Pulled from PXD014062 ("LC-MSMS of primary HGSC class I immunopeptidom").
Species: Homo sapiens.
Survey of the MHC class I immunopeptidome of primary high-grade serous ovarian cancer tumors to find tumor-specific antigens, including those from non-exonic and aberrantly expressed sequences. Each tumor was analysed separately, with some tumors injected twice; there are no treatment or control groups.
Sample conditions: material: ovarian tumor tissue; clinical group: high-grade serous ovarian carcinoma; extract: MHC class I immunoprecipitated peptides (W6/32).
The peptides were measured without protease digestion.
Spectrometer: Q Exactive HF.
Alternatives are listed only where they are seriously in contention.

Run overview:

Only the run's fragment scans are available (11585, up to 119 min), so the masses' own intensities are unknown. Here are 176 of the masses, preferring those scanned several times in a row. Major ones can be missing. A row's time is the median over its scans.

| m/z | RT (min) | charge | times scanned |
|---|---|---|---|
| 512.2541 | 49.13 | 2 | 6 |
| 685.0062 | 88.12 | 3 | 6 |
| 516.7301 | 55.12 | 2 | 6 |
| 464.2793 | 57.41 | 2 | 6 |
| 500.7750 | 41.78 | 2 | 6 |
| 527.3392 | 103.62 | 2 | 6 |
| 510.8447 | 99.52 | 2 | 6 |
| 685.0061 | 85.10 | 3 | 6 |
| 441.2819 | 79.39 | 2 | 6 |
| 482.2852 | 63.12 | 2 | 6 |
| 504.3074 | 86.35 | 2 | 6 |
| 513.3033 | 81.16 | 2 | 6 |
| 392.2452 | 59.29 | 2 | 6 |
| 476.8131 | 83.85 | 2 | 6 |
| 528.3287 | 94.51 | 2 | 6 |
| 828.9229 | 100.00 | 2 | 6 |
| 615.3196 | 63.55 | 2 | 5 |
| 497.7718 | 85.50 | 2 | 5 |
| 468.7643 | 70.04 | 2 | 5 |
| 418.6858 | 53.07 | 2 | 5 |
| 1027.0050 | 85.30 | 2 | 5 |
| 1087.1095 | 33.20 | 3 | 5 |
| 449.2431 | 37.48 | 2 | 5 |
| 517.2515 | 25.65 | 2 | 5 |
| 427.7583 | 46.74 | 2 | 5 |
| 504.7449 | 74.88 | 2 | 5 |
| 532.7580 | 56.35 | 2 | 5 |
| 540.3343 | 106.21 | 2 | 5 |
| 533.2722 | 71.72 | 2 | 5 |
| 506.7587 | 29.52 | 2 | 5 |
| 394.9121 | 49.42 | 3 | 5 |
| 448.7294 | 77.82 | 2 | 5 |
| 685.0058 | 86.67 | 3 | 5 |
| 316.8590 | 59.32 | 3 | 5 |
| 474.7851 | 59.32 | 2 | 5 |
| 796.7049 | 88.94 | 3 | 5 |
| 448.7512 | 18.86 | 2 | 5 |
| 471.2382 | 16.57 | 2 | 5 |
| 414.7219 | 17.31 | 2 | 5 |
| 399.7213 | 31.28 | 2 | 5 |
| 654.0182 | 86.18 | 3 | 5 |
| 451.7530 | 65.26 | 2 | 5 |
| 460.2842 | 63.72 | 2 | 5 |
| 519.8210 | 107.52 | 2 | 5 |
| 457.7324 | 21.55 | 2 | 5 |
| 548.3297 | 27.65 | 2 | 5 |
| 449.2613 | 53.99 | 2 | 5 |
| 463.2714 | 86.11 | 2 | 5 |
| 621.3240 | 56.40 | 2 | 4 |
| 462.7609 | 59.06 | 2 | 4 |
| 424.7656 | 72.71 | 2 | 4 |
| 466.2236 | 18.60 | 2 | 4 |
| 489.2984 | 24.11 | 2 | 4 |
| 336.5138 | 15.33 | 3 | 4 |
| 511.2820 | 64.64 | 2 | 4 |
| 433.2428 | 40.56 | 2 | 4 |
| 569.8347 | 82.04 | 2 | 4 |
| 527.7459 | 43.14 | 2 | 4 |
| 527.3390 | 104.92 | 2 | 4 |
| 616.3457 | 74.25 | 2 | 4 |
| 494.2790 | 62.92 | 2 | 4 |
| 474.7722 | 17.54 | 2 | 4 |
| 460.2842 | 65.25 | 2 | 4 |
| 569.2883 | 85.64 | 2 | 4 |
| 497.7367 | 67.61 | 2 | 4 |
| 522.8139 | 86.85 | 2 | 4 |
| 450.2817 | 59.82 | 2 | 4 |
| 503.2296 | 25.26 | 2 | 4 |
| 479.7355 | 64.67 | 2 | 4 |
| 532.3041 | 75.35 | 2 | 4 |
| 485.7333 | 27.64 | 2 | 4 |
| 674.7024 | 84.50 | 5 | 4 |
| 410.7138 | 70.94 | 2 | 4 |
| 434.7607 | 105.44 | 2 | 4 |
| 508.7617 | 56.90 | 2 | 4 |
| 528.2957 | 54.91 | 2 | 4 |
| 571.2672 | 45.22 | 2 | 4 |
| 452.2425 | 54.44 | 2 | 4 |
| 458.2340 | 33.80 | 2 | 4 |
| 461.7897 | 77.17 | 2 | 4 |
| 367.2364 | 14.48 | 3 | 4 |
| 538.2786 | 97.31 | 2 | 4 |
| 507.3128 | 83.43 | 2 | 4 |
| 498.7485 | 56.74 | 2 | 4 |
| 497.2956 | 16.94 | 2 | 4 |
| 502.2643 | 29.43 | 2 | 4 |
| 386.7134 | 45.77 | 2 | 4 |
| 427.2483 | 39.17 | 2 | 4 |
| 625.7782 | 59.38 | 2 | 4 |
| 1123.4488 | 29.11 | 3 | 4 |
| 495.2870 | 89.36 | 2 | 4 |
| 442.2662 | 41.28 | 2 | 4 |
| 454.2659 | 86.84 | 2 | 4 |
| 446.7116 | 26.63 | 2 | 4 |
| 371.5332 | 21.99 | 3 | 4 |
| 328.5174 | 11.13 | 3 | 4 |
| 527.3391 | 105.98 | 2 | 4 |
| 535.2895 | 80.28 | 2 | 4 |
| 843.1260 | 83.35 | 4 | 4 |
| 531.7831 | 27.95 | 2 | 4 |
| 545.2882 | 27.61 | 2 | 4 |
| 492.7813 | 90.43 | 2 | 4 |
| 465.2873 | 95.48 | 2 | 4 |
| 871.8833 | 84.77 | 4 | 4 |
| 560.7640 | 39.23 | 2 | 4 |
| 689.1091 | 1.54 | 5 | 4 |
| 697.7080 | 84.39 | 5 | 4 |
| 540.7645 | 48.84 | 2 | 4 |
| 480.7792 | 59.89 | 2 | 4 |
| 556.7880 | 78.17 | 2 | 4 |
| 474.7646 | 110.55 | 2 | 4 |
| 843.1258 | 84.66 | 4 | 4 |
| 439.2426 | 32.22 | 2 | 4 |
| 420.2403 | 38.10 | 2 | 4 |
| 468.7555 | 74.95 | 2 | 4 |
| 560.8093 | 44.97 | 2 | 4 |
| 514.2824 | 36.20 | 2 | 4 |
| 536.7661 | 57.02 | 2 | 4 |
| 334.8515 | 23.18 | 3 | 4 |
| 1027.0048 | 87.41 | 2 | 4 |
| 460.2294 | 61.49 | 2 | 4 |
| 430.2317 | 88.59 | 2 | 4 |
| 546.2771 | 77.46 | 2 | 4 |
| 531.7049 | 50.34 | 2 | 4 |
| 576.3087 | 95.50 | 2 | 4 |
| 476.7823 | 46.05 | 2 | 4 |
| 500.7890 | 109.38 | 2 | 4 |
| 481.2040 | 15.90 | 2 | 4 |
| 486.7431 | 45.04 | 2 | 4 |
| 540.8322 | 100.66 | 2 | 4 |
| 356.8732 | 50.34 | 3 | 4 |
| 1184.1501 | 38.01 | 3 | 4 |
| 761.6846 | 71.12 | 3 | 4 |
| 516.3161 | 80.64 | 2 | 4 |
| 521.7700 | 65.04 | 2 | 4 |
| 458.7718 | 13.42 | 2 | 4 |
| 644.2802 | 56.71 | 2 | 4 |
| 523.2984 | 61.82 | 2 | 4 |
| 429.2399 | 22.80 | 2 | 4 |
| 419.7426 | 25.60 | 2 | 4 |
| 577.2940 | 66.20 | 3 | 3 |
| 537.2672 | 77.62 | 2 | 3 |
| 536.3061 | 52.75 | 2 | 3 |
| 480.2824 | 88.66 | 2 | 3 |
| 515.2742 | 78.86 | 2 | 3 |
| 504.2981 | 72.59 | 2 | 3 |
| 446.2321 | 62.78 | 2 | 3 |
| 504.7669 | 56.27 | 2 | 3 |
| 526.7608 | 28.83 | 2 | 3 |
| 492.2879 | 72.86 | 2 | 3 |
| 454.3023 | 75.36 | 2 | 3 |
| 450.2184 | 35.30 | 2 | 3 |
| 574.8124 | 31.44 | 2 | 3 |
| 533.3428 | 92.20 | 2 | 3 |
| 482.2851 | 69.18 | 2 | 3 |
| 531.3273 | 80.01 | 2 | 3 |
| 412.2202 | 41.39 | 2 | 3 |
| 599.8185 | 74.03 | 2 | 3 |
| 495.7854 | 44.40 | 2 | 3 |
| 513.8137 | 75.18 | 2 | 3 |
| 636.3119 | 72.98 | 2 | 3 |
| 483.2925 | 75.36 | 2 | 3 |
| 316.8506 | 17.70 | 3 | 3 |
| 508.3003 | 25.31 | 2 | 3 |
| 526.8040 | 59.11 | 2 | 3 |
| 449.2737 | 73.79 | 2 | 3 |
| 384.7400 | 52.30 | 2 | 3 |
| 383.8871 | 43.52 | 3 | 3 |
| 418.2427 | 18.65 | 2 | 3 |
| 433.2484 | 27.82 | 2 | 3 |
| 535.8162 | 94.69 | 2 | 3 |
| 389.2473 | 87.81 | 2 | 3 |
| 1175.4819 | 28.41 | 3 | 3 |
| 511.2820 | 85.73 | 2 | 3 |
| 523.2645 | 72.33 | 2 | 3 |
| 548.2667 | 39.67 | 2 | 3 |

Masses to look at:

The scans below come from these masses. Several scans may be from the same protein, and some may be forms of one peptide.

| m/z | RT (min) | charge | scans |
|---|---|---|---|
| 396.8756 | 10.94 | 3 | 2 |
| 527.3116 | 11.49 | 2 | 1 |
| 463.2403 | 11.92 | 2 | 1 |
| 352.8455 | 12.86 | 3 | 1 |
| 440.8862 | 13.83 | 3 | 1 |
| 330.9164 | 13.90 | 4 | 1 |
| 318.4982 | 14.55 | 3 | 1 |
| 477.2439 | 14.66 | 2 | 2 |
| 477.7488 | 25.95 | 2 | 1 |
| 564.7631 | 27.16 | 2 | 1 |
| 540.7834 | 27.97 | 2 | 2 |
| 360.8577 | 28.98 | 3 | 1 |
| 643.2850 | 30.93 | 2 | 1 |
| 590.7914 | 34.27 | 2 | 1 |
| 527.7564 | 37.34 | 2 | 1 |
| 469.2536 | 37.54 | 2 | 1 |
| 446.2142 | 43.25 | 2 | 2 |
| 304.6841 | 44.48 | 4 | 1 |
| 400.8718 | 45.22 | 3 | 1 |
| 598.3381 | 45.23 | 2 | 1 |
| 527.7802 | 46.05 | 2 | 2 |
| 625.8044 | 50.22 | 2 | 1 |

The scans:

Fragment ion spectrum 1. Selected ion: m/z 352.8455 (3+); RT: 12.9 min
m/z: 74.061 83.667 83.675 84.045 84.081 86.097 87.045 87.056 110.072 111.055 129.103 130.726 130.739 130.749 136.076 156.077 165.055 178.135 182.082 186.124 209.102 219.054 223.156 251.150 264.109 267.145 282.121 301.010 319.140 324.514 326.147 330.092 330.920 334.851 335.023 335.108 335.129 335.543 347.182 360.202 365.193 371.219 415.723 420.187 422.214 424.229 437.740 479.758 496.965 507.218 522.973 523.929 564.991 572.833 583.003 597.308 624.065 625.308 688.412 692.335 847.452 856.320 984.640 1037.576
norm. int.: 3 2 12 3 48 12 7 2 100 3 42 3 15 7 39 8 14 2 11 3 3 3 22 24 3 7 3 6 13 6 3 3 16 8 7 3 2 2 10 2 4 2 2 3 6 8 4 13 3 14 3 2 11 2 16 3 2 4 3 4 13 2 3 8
Best hit: HLNGKSTHY
Reliability: near certain
Peak labels:
m/z 110.07: imm(H)
m/z 84.08: imm(K-NH3)
m/z 136.08: imm(Y)
m/z 251.15: b2
m/z 223.16: a2
m/z 507.22: y4
m/z 319.14: y2
m/z 86.10: imm(L/I)
m/z 182.08: y1
m/z 347.18: b3-H2O
m/z 267.15: b5-NH3(2+)
m/z 422.21: b4
m/z 365.19: b3
m/z 692.34: y6
m/z 326.15: int STH
m/z 420.19: y3
m/z 74.06: imm(T)
m/z 186.12: int GK
m/z 87.06: imm(N)

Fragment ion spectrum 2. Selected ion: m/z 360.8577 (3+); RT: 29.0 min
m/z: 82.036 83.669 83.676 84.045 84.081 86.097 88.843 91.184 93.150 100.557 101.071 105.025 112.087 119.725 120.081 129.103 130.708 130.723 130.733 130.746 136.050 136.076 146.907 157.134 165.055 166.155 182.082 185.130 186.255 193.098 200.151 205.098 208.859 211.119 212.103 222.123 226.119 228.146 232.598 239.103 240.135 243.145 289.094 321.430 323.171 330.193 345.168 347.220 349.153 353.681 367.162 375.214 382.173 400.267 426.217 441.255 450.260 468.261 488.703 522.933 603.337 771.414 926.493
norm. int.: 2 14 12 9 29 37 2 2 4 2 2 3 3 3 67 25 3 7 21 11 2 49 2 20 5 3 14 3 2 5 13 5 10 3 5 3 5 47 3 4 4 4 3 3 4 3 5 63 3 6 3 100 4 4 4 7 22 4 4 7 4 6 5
Best hit: RAFPNKQGY
Reliability: near certain
Peak labels:
m/z 375.21: b3
m/z 120.08: imm(F)
m/z 347.22: a3
m/z 136.08: imm(Y)
m/z 228.15: b2
m/z 84.08: imm(K-NH3)
m/z 182.08: y1
m/z 200.15: a2
m/z 84.05: imm(Q-NH3)
m/z 353.68: y6(2+)
m/z 212.10: int PN
m/z 345.17: y6-NH3(2+)
m/z 468.26: int PNKQ
m/z 243.15: int NK
m/z 239.10: y2
m/z 367.16: y3
m/z 112.09: imm(R-NH3)
m/z 349.15: y3-H2O
m/z 211.12: b2-NH3
m/z 101.07: imm(Q)

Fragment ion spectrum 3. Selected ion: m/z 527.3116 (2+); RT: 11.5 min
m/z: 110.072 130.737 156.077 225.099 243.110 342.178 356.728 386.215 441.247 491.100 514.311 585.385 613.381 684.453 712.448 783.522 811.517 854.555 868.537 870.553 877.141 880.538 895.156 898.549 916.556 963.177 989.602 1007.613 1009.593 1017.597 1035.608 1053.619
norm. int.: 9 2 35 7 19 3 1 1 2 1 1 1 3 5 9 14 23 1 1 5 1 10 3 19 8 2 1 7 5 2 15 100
Best hit: TQRKVVVSH
Reliability: near certain
Peak labels:
m/z 1053.62: prec
m/z 156.08: y1
m/z 811.52: b7
m/z 243.11: y2
m/z 898.55: b8
m/z 783.52: a7
m/z 880.54: b8-H2O
m/z 110.07: imm(H)
m/z 712.45: b6
m/z 225.10: y2-H2O
m/z 684.45: a6
m/z 870.55: a8
m/z 613.38: b5
m/z 342.18: y3
m/z 441.25: y4
m/z 386.22: b3
m/z 585.39: a5
m/z 514.31: b4
m/z 356.73: b6(2+)

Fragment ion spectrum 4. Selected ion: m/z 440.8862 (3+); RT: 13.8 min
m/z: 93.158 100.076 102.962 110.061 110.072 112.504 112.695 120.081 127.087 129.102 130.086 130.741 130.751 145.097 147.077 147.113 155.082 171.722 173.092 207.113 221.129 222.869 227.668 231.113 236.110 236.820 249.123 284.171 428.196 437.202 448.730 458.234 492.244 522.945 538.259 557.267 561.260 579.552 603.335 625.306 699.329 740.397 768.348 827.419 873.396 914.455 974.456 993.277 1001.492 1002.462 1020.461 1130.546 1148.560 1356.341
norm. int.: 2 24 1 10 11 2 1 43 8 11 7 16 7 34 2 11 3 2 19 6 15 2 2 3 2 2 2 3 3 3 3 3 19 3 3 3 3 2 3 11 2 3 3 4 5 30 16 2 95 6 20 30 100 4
Best hit: ATFSSSHRYHK
Reliability: near certain
Peak labels:
m/z 1148.56: y9
m/z 1001.49: y8
m/z 120.08: imm(F)
m/z 145.10: a2
m/z 914.46: y7
m/z 1130.55: y9-H2O
m/z 1020.46: b9-NH3
m/z 173.09: b2
m/z 492.24: y8-H2O(2+)
m/z 221.13: int TF-CO
m/z 129.10: y1-H2O
m/z 625.31: y10(2+)
m/z 147.11: y1
m/z 110.07: imm(H)
m/z 130.09: y1-NH3
m/z 827.42: y6
m/z 740.40: y5
m/z 448.73: y7-H2O(2+)
m/z 603.34: y4
m/z 231.11: int TF-H2O
m/z 155.08: b2-H2O
m/z 284.17: y2
m/z 249.12: int TF

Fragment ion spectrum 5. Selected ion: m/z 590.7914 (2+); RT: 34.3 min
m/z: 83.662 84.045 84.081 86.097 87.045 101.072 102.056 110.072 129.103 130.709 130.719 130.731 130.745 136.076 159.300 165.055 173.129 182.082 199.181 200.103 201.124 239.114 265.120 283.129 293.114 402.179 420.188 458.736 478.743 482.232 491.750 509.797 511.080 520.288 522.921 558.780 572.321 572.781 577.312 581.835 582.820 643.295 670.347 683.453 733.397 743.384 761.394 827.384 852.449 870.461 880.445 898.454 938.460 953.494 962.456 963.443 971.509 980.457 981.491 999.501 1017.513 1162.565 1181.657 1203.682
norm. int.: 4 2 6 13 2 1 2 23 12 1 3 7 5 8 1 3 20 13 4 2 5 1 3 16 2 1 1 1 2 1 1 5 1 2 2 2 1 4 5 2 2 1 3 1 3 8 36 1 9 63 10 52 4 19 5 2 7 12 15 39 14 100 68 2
Best hit: SIYRGPSHTY
Reliability: near certain
Peak labels:
m/z 870.46: a8
m/z 898.45: b8
m/z 999.50: b9
m/z 761.39: b7
m/z 110.07: imm(H)
m/z 173.13: a2
m/z 283.13: y2
m/z 981.49: b9-H2O
m/z 182.08: y1
m/z 86.10: imm(L/I)
m/z 980.46: y8
m/z 880.45: b8-H2O
m/z 136.08: imm(Y)
m/z 743.38: b7-H2O
m/z 971.51: a9
m/z 201.12: b2
m/z 577.31: b5
m/z 962.46: y8-H2O
m/z 265.12: y2-H2O
m/z 733.40: a7
m/z 520.29: b4
m/z 402.18: y3-H2O
m/z 420.19: y3
m/z 239.11: int HT

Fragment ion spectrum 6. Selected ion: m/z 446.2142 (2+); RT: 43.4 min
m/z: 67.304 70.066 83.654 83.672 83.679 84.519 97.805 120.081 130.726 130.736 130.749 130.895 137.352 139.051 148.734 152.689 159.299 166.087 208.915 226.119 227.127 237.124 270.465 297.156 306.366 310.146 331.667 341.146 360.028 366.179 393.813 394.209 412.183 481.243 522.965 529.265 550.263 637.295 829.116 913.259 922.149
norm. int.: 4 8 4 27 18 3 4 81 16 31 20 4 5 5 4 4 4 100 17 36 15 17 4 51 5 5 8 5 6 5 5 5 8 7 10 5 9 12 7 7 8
Best hit: PQAPSSSAF
Reliability: near certain
Peak labels:
m/z 166.09: y1
m/z 120.08: imm(F)
m/z 297.16: b3
m/z 226.12: b2
m/z 237.12: y2
m/z 637.30: b7-H2O
m/z 550.26: b6-H2O
m/z 70.07: imm(P)
m/z 481.24: b5
m/z 394.21: b4

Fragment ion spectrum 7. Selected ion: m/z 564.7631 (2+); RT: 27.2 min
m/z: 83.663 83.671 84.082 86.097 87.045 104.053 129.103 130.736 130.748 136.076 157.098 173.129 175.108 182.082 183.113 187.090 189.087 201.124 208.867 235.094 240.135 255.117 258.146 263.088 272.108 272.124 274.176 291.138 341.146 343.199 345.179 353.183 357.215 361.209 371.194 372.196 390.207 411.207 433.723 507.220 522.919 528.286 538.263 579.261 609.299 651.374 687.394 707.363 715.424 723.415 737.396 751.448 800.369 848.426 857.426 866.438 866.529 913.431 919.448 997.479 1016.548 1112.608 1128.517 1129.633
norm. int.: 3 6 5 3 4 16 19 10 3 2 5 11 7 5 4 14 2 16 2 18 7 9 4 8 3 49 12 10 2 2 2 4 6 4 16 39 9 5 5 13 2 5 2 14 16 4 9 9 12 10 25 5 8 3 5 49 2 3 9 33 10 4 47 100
Best hit: MMEKAREAY
Reliability: near certain
Peak labels:
m/z 866.44: y7
m/z 1128.52: prec
m/z 997.48: y8
m/z 737.40: y6
m/z 235.09: a2
m/z 104.05: imm(M)
m/z 609.30: y5
m/z 263.09: b2
m/z 84.08: imm(K-NH3)
m/z 182.08: y1
m/z 433.72: y7(2+)
m/z 848.43: y7-H2O
m/z 538.26: y4
m/z 136.08: imm(Y)

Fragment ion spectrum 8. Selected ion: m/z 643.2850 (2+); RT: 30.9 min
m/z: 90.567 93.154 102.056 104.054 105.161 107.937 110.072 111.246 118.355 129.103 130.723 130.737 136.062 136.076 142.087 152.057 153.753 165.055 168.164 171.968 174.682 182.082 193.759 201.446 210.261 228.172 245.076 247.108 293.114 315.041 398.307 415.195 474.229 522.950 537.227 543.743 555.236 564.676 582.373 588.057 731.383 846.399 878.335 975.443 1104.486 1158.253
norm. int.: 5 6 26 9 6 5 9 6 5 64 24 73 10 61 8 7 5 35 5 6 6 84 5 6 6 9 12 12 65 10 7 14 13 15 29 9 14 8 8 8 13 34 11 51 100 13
Best hit: KVKEMDDEEY
Reliability: near certain
Peak labels:
m/z 1104.49: b9
m/z 182.08: y1
m/z 293.11: y2-H2O
m/z 136.08: imm(Y)
m/z 975.44: b8
m/z 846.40: b7
m/z 102.06: imm(E)
m/z 415.20: b7-NH3(2+)
m/z 731.38: b6
m/z 245.08: int DE
m/z 104.05: imm(M)
m/z 228.17: b2
m/z 543.74: b9-H2O(2+)

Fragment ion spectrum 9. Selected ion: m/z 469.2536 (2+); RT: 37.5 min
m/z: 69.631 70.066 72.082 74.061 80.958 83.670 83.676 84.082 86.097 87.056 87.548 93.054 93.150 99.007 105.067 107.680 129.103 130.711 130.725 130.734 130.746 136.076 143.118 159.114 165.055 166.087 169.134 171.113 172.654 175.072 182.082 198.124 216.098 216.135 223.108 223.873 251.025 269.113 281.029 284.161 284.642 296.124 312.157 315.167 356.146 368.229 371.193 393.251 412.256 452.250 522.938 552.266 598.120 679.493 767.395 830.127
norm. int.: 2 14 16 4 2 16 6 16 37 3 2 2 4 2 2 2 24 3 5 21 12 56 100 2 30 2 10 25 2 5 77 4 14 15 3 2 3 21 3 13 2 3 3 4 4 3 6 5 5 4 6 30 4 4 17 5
Best hit: GLSKPVSSY
Reliability: near certain
Peak labels:
m/z 143.12: a2
m/z 182.08: y1
m/z 136.08: imm(Y)
m/z 86.10: imm(L/I)
m/z 552.27: y5
m/z 171.11: b2
m/z 269.11: y2
m/z 767.40: y7
m/z 72.08: imm(V)
m/z 84.08: imm(K-NH3)
m/z 216.14: int SK
m/z 70.07: imm(P)
m/z 284.16: int PVS
m/z 371.19: int PVSS
m/z 175.07: int SS
m/z 412.26: int SKPV
m/z 198.12: int SK-H2O
m/z 356.15: y3
m/z 368.23: b4-H2O

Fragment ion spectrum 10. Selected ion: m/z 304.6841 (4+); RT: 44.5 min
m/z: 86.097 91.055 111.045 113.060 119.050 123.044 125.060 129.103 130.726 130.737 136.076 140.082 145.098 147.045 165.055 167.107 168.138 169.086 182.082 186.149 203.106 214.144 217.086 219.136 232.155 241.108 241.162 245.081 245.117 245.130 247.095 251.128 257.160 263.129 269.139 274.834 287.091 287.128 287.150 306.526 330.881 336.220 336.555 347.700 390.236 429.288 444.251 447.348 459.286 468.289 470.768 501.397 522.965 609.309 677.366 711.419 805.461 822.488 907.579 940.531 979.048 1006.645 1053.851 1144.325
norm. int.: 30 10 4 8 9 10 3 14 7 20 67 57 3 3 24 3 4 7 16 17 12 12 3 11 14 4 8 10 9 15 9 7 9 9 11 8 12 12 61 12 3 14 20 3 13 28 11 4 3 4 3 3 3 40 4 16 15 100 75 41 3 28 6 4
Best hit: RMRHLKIVY
Reliability: near certain
Peak labels:
m/z 822.49: b6
m/z 136.08: imm(Y)
m/z 86.10: imm(L/I)
m/z 182.08: y1
m/z 805.46: b6-NH3
m/z 444.25: b3
m/z 274.83: b6(3+)
m/z 468.29: b7(2+)
m/z 677.37: b5-NH3
m/z 459.29: b7-H2O(2+)
m/z 347.70: b5(2+)

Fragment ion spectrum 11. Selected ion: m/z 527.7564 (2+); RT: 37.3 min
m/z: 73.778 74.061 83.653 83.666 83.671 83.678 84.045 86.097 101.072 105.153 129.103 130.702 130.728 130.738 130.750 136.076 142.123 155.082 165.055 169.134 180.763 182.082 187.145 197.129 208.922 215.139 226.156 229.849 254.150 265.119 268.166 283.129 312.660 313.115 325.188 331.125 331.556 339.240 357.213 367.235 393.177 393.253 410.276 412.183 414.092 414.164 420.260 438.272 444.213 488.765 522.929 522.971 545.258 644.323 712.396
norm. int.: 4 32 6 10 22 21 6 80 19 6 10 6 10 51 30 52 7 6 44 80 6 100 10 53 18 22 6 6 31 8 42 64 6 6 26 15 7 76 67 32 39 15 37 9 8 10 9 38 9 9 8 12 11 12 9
Best hit: ITNDTVQTY
Reliability: near certain
Peak labels:
m/z 182.08: y1
m/z 86.10: imm(L/I)
m/z 283.13: y2
m/z 197.13: b2-H2O
m/z 136.08: imm(Y)
m/z 393.18: y3-H2O
m/z 74.06: imm(T)
m/z 215.14: b2
m/z 101.07: imm(Q)
m/z 331.13: int TND
m/z 644.32: b6
m/z 545.26: b5
m/z 187.15: a2
m/z 444.21: b4
m/z 265.12: y2-H2O
m/z 313.12: int TND-H2O
m/z 84.05: imm(Q-NH3)

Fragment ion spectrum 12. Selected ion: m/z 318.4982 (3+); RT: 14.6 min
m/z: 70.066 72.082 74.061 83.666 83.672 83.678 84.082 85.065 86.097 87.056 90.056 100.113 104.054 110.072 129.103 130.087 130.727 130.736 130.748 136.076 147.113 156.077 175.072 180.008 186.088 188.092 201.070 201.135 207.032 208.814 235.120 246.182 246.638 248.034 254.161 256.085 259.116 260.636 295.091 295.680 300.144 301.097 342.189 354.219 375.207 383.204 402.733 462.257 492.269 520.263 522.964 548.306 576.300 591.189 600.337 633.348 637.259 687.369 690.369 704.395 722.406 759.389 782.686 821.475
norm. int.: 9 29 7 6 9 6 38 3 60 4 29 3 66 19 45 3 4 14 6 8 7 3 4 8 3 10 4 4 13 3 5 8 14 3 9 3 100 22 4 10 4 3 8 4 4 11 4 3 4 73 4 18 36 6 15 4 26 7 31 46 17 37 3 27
Best hit: RPEHLGSSA
Reliability: near certain
Peak labels:
m/z 520.26: b4
m/z 86.10: imm(L/I)
m/z 759.39: b7-H2O
m/z 690.37: b6
m/z 90.06: y1
m/z 260.64: b4(2+)
m/z 110.07: imm(H)
m/z 383.20: b3
m/z 70.07: imm(P)
m/z 254.16: b2
m/z 633.35: b5
m/z 492.27: a4

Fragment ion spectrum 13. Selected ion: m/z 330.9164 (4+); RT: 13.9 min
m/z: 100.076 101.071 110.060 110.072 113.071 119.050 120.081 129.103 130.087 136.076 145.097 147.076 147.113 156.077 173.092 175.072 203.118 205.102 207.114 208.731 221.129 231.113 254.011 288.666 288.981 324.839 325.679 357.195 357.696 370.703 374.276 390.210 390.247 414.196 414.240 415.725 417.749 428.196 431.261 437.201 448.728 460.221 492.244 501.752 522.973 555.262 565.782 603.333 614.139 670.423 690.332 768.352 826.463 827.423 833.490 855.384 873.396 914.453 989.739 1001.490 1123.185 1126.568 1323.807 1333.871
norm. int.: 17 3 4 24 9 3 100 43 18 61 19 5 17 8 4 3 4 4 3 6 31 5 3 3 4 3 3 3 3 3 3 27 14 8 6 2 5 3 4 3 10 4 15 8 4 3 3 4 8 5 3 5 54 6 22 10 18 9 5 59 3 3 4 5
The same neutral mass as scan 4, at another charge and at about the same time. The peaks in common include scan 4's b2, y1, y4, y6, y7 and y8.
Best hit: ATFSSSHRYHK
Reliability: near certain
Peak labels:
m/z 120.08: imm(F)
m/z 136.08: imm(Y)
m/z 1001.49: y8
m/z 129.10: y1-H2O
m/z 110.07: imm(H)
m/z 145.10: a2
m/z 130.09: y1-NH3
m/z 147.11: y1
m/z 492.24: y8-H2O(2+)
m/z 448.73: y7-H2O(2+)
m/z 914.45: y7
m/z 827.42: y6
m/z 147.08: int SS-CO
m/z 173.09: b2
m/z 603.33: y4
m/z 370.70: y5(2+)
m/z 565.78: y9-H2O(2+)
m/z 175.07: int SS

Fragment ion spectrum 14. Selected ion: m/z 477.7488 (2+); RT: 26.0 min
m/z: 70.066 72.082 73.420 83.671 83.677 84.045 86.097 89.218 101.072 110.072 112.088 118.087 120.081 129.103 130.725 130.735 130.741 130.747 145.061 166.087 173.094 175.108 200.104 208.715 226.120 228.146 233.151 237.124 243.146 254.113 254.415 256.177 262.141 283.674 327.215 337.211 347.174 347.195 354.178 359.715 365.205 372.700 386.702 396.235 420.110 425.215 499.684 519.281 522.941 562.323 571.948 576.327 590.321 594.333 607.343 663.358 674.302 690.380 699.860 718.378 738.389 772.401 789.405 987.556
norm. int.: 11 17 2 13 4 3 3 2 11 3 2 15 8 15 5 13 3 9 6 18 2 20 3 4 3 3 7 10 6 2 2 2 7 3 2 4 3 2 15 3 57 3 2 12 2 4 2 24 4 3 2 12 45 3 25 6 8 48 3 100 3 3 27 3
Best hit: RAHPGAQAF
Reliability: near certain
Peak labels:
m/z 718.38: b7
m/z 365.21: b3
m/z 690.38: a7
m/z 590.32: b6
m/z 519.28: b5
m/z 166.09: y1
m/z 354.18: int PGAQ
m/z 70.07: imm(P)
m/z 101.07: imm(Q)
m/z 237.12: y2
m/z 120.08: imm(F)
m/z 425.22: int PGAQA
m/z 337.21: a3
m/z 226.12: int PGA
m/z 347.17: y3-H2O
m/z 562.32: a6
m/z 110.07: imm(H)
m/z 200.10: int AQ
m/z 228.15: b2
m/z 84.05: imm(Q-NH3)
m/z 347.20: b3-H2O
m/z 112.09: imm(R-NH3)

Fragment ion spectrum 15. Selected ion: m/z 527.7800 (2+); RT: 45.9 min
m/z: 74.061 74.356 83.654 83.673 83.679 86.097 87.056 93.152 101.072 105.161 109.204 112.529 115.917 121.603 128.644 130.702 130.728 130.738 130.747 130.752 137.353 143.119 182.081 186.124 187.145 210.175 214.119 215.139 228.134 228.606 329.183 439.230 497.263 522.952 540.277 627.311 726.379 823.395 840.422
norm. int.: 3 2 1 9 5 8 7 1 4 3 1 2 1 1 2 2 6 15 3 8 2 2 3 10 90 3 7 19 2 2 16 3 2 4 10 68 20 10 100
Best hit: TLNVSTTRY
Reliability: near certain
Peak labels:
m/z 840.42: y7
m/z 187.15: a2
m/z 627.31: y5
m/z 726.38: y6
m/z 215.14: b2
m/z 329.18: b3
m/z 823.40: y7-NH3
m/z 540.28: y4
m/z 186.12: int NV-CO
m/z 86.10: imm(L/I)
m/z 87.06: imm(N)
m/z 214.12: int NV
m/z 74.06: a1
m/z 182.08: y1
m/z 439.23: y3
m/z 228.13: int LN

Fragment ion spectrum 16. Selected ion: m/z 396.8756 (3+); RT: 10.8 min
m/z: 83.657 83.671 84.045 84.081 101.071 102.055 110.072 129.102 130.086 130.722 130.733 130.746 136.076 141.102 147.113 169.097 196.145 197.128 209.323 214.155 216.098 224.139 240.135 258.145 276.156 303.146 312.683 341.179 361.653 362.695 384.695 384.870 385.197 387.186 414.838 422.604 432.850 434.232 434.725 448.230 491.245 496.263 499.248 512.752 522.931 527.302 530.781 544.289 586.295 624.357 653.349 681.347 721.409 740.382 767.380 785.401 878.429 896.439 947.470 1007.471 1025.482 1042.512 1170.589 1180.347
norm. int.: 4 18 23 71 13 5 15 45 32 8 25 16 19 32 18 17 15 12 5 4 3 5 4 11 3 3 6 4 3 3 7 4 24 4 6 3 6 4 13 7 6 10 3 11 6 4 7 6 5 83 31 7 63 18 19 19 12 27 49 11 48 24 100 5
Best hit: not identified

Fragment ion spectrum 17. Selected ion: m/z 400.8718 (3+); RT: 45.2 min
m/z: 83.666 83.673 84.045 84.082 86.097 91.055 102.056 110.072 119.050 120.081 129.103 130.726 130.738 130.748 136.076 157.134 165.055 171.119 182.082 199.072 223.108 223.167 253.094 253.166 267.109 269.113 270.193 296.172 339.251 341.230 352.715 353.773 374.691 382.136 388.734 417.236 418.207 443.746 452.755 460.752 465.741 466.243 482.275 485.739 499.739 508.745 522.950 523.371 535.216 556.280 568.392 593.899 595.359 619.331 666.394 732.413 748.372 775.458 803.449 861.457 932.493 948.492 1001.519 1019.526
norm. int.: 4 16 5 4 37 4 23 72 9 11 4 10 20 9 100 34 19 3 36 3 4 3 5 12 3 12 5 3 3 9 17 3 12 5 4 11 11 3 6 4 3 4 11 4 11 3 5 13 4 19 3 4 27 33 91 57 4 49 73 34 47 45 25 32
Best hit: ALRPLDHESY
Reliability: near certain
Peak labels:
m/z 136.08: imm(Y)
m/z 666.39: b6
m/z 803.45: b7
m/z 110.07: imm(H)
m/z 775.46: a7
m/z 932.49: b8
m/z 86.10: imm(L/I)
m/z 182.08: y1
m/z 157.13: a2
m/z 1019.53: b9
m/z 1001.52: b9-H2O
m/z 102.06: imm(E)
m/z 556.28: y9-H2O(2+)
m/z 269.11: y2
m/z 499.74: y8-H2O(2+)
m/z 482.28: int RPLD
m/z 341.23: b3
m/z 382.14: int DHE
m/z 270.19: int LR
m/z 253.09: int DH
m/z 84.05: imm(E-H2O)
m/z 535.22: y4
m/z 508.75: y8(2+)
m/z 171.12: b3(2+)
m/z 267.11: int HE

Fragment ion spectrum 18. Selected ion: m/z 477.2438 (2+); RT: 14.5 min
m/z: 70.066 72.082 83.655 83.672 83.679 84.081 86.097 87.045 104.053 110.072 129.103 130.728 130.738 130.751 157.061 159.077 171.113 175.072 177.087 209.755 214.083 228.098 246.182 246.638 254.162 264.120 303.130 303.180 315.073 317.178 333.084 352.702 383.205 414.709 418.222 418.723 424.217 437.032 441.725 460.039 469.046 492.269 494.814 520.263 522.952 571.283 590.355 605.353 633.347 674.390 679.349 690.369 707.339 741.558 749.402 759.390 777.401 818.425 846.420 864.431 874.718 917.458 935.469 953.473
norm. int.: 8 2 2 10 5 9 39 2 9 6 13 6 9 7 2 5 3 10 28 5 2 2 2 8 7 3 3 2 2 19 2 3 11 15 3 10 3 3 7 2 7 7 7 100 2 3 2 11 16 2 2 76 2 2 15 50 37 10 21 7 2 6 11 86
Same neutral mass as scan 12, at another charge and at about the same time. Recurring here: that scan's b2, b3, b4, b5 and b6.
Best hit: RPEHLGSSA
Reliability: near certain
Peak labels:
m/z 520.26: b4
m/z 690.37: b6
m/z 759.39: b7-H2O
m/z 86.10: imm(L/I)
m/z 777.40: b7
m/z 177.09: y2
m/z 846.42: b8-H2O
m/z 317.18: b5(2+)
m/z 633.35: b5
m/z 749.40: a7
m/z 383.21: b3
m/z 605.35: a5
m/z 175.07: int SS
m/z 70.07: imm(P)
m/z 492.27: a4
m/z 864.43: b8
m/z 254.16: b2
m/z 110.07: imm(H)
m/z 159.08: y2-H2O
m/z 303.13: y4-H2O
m/z 264.12: y3
m/z 171.11: int LG
m/z 571.28: y6
m/z 157.06: int SS-H2O

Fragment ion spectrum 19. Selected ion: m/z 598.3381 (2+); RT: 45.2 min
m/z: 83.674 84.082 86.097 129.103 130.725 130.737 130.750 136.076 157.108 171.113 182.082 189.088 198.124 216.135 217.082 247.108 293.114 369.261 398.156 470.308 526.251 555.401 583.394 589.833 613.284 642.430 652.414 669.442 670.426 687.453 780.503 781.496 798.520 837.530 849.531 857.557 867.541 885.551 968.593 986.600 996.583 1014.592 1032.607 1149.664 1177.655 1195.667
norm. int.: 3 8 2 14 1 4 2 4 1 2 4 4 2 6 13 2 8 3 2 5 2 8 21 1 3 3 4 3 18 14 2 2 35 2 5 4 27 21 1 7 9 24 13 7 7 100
Best hit: RVITISKSEY
Reliability: near certain
Peak labels:
m/z 1195.67: prec
m/z 798.52: b7
m/z 867.54: b8-H2O
m/z 1014.59: b9
m/z 885.55: b8
m/z 583.39: b5
m/z 670.43: b6
m/z 217.08: int SE
m/z 996.58: b9-H2O
m/z 293.11: y2-H2O
m/z 84.08: imm(K-NH3)
m/z 555.40: a5
m/z 986.60: a9
m/z 216.14: int SK
m/z 470.31: b4
m/z 182.08: y1
m/z 189.09: int SE-CO
m/z 652.41: b6-H2O
m/z 857.56: a8
m/z 136.08: imm(Y)
m/z 613.28: y5
m/z 369.26: b3
m/z 642.43: a6
m/z 86.10: imm(L/I)
m/z 781.50: b7-NH3
m/z 398.16: y3
m/z 198.12: int SK-H2O
m/z 526.25: y4
m/z 780.50: b7-H2O

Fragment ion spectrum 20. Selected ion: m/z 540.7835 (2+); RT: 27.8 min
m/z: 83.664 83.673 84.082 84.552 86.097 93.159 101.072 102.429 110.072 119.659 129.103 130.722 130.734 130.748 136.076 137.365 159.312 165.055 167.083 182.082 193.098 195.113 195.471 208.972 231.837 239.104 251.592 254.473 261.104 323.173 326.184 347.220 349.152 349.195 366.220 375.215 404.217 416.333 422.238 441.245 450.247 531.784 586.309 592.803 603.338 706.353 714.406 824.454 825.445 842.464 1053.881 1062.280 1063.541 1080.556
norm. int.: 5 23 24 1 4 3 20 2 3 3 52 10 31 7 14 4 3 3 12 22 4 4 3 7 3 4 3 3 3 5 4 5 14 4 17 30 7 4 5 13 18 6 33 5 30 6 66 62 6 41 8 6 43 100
Same neutral mass as scan 2, in a different charge state. The peaks in common include that scan's b3, y1 and y2.
Best hit: RAFPNKQGY
Reliability: near certain
Peak labels:
m/z 1080.56: prec
m/z 714.41: b6
m/z 824.45: b7-H2O
m/z 842.46: b7
m/z 586.31: b5
m/z 375.22: b3
m/z 84.08: imm(K-NH3)
m/z 182.08: y1
m/z 101.07: imm(Q)
m/z 450.25: b8(2+)
m/z 136.08: imm(Y)
m/z 349.15: y3-H2O
m/z 441.25: b8-H2O(2+)
m/z 706.35: y6
m/z 531.78: prec-H2O(2+)
m/z 825.45: b7-NH3
m/z 347.22: a3
m/z 239.10: y2
m/z 349.20: b6-NH3(2+)

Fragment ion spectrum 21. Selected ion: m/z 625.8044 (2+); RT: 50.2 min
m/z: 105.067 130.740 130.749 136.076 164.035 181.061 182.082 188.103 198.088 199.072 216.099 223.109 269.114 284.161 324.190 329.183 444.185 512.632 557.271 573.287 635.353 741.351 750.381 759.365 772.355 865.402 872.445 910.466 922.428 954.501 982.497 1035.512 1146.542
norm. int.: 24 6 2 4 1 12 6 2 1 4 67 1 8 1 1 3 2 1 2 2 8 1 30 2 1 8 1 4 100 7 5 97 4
Best hit: SQIGDDRPISY
Reliability: near certain
Peak labels:
m/z 922.43: y8
m/z 1035.51: y9
m/z 216.10: b2
m/z 750.38: y6
m/z 635.35: y5
m/z 865.40: y7
m/z 269.11: y2
m/z 954.50: a9
m/z 182.08: y1
m/z 982.50: b9
m/z 1146.54: y10-NH3
m/z 199.07: b2-NH3
m/z 136.08: imm(Y)
m/z 329.18: b3
m/z 188.10: a2
m/z 444.19: int GDDR
m/z 573.29: y10-H2O(2+)
m/z 772.36: b7
m/z 198.09: b2-H2O

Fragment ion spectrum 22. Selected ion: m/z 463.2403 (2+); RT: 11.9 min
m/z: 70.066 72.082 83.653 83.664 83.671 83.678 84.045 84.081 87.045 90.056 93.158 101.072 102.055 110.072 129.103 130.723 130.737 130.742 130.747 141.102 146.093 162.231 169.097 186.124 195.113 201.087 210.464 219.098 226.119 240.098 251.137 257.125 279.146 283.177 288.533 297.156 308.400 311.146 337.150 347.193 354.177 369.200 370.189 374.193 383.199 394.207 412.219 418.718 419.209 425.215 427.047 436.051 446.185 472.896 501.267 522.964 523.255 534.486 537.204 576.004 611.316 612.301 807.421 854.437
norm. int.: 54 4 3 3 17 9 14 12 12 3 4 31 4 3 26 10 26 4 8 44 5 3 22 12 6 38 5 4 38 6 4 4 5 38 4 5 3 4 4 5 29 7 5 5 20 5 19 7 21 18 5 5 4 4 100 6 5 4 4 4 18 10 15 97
Best hit: APQQPGKEA
Reliability: near certain
Peak labels:
m/z 501.27: y5
m/z 854.44: y8
m/z 70.07: imm(P)
m/z 141.10: a2
m/z 283.18: int PGK
m/z 226.12: int PQ
m/z 201.09: y2-H2O
m/z 101.07: imm(Q)
m/z 354.18: int PQQ
m/z 169.10: b2
m/z 419.21: y8-NH3(2+)
m/z 412.22: int PGKE
m/z 611.32: y6-H2O
m/z 425.22: b4
m/z 84.05: imm(E-H2O)
m/z 84.08: imm(K-NH3)
m/z 186.12: int GK
m/z 612.30: y6-NH3
m/z 418.72: b8(2+)
m/z 347.19: y3
m/z 297.16: b3
m/z 370.19: y7-H2O(2+)
m/z 279.15: b3-H2O
m/z 257.13: int QQ
m/z 251.14: y5(2+)
m/z 102.06: imm(E)
m/z 219.10: y2
m/z 90.06: y1

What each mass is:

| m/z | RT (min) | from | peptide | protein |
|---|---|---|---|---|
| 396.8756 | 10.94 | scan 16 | unknown | - |
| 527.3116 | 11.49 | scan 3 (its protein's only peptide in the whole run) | TQRKVVVSH | EIF3M (rests on one peptide) |
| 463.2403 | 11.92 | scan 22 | APQQPGKEA | SPEN |
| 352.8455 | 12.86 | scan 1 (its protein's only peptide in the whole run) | HLNGKSTHY | CASZ1 (rests on one peptide) |
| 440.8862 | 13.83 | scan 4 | ATFSSSHRYHK | SEC31A |
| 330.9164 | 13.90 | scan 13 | ATFSSSHRYHK | SEC31A |
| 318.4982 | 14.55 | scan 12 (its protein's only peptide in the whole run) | RPEHLGSSA | USP22 (or a close relative) (rests on one peptide) |
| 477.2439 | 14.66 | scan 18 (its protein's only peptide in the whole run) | RPEHLGSSA | USP22 (or a close relative) (rests on one peptide) |
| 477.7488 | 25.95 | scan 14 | RAHPGAQAF | ZNF219 |
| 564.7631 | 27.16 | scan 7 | MMEKAREAY | PRPF6 |
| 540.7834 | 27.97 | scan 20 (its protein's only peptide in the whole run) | RAFPNKQGY | BUB3 (rests on one peptide) |
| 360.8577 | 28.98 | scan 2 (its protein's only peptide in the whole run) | RAFPNKQGY | BUB3 (rests on one peptide) |
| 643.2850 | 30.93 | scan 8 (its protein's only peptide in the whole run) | KVKEMDDEEY | PICK1 (rests on one peptide) |
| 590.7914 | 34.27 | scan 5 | SIYRGPSHTY | FNDC3B |
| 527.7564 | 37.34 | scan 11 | ITNDTVQTY | SNRNP200 |
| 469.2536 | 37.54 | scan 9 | GLSKPVSSY | BUB1 |
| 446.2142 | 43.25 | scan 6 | PQAPSSSAF | ZNF219 |
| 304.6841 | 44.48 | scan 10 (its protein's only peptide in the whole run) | RMRHLKIVY | RPL37 (rests on one peptide) |
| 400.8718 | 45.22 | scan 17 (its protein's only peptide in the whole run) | ALRPLDHESY | PARP2 (rests on one peptide) |
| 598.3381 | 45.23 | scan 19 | RVITISKSEY | BUB1 |
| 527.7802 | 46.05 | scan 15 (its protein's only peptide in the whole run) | TLNVSTTRY | ANKRD10 (rests on one peptide) |
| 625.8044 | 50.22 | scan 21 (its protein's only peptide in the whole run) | SQIGDDRPISY | PRPF4 (rests on one peptide) |

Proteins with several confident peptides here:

- Scans 6 and 14: 2 peptides of Zinc finger protein 219 (ZNF219, Q9P2Y4). These scans cover residues 77-85 and 155-163 of its 722 residues.
- Scans 9 and 19: 2 peptides of Mitotic checkpoint serine/threonine-protein kinase BUB1 (BUB1, O43683). These scans cover residues 210-219 and 753-761 of its 1085 residues.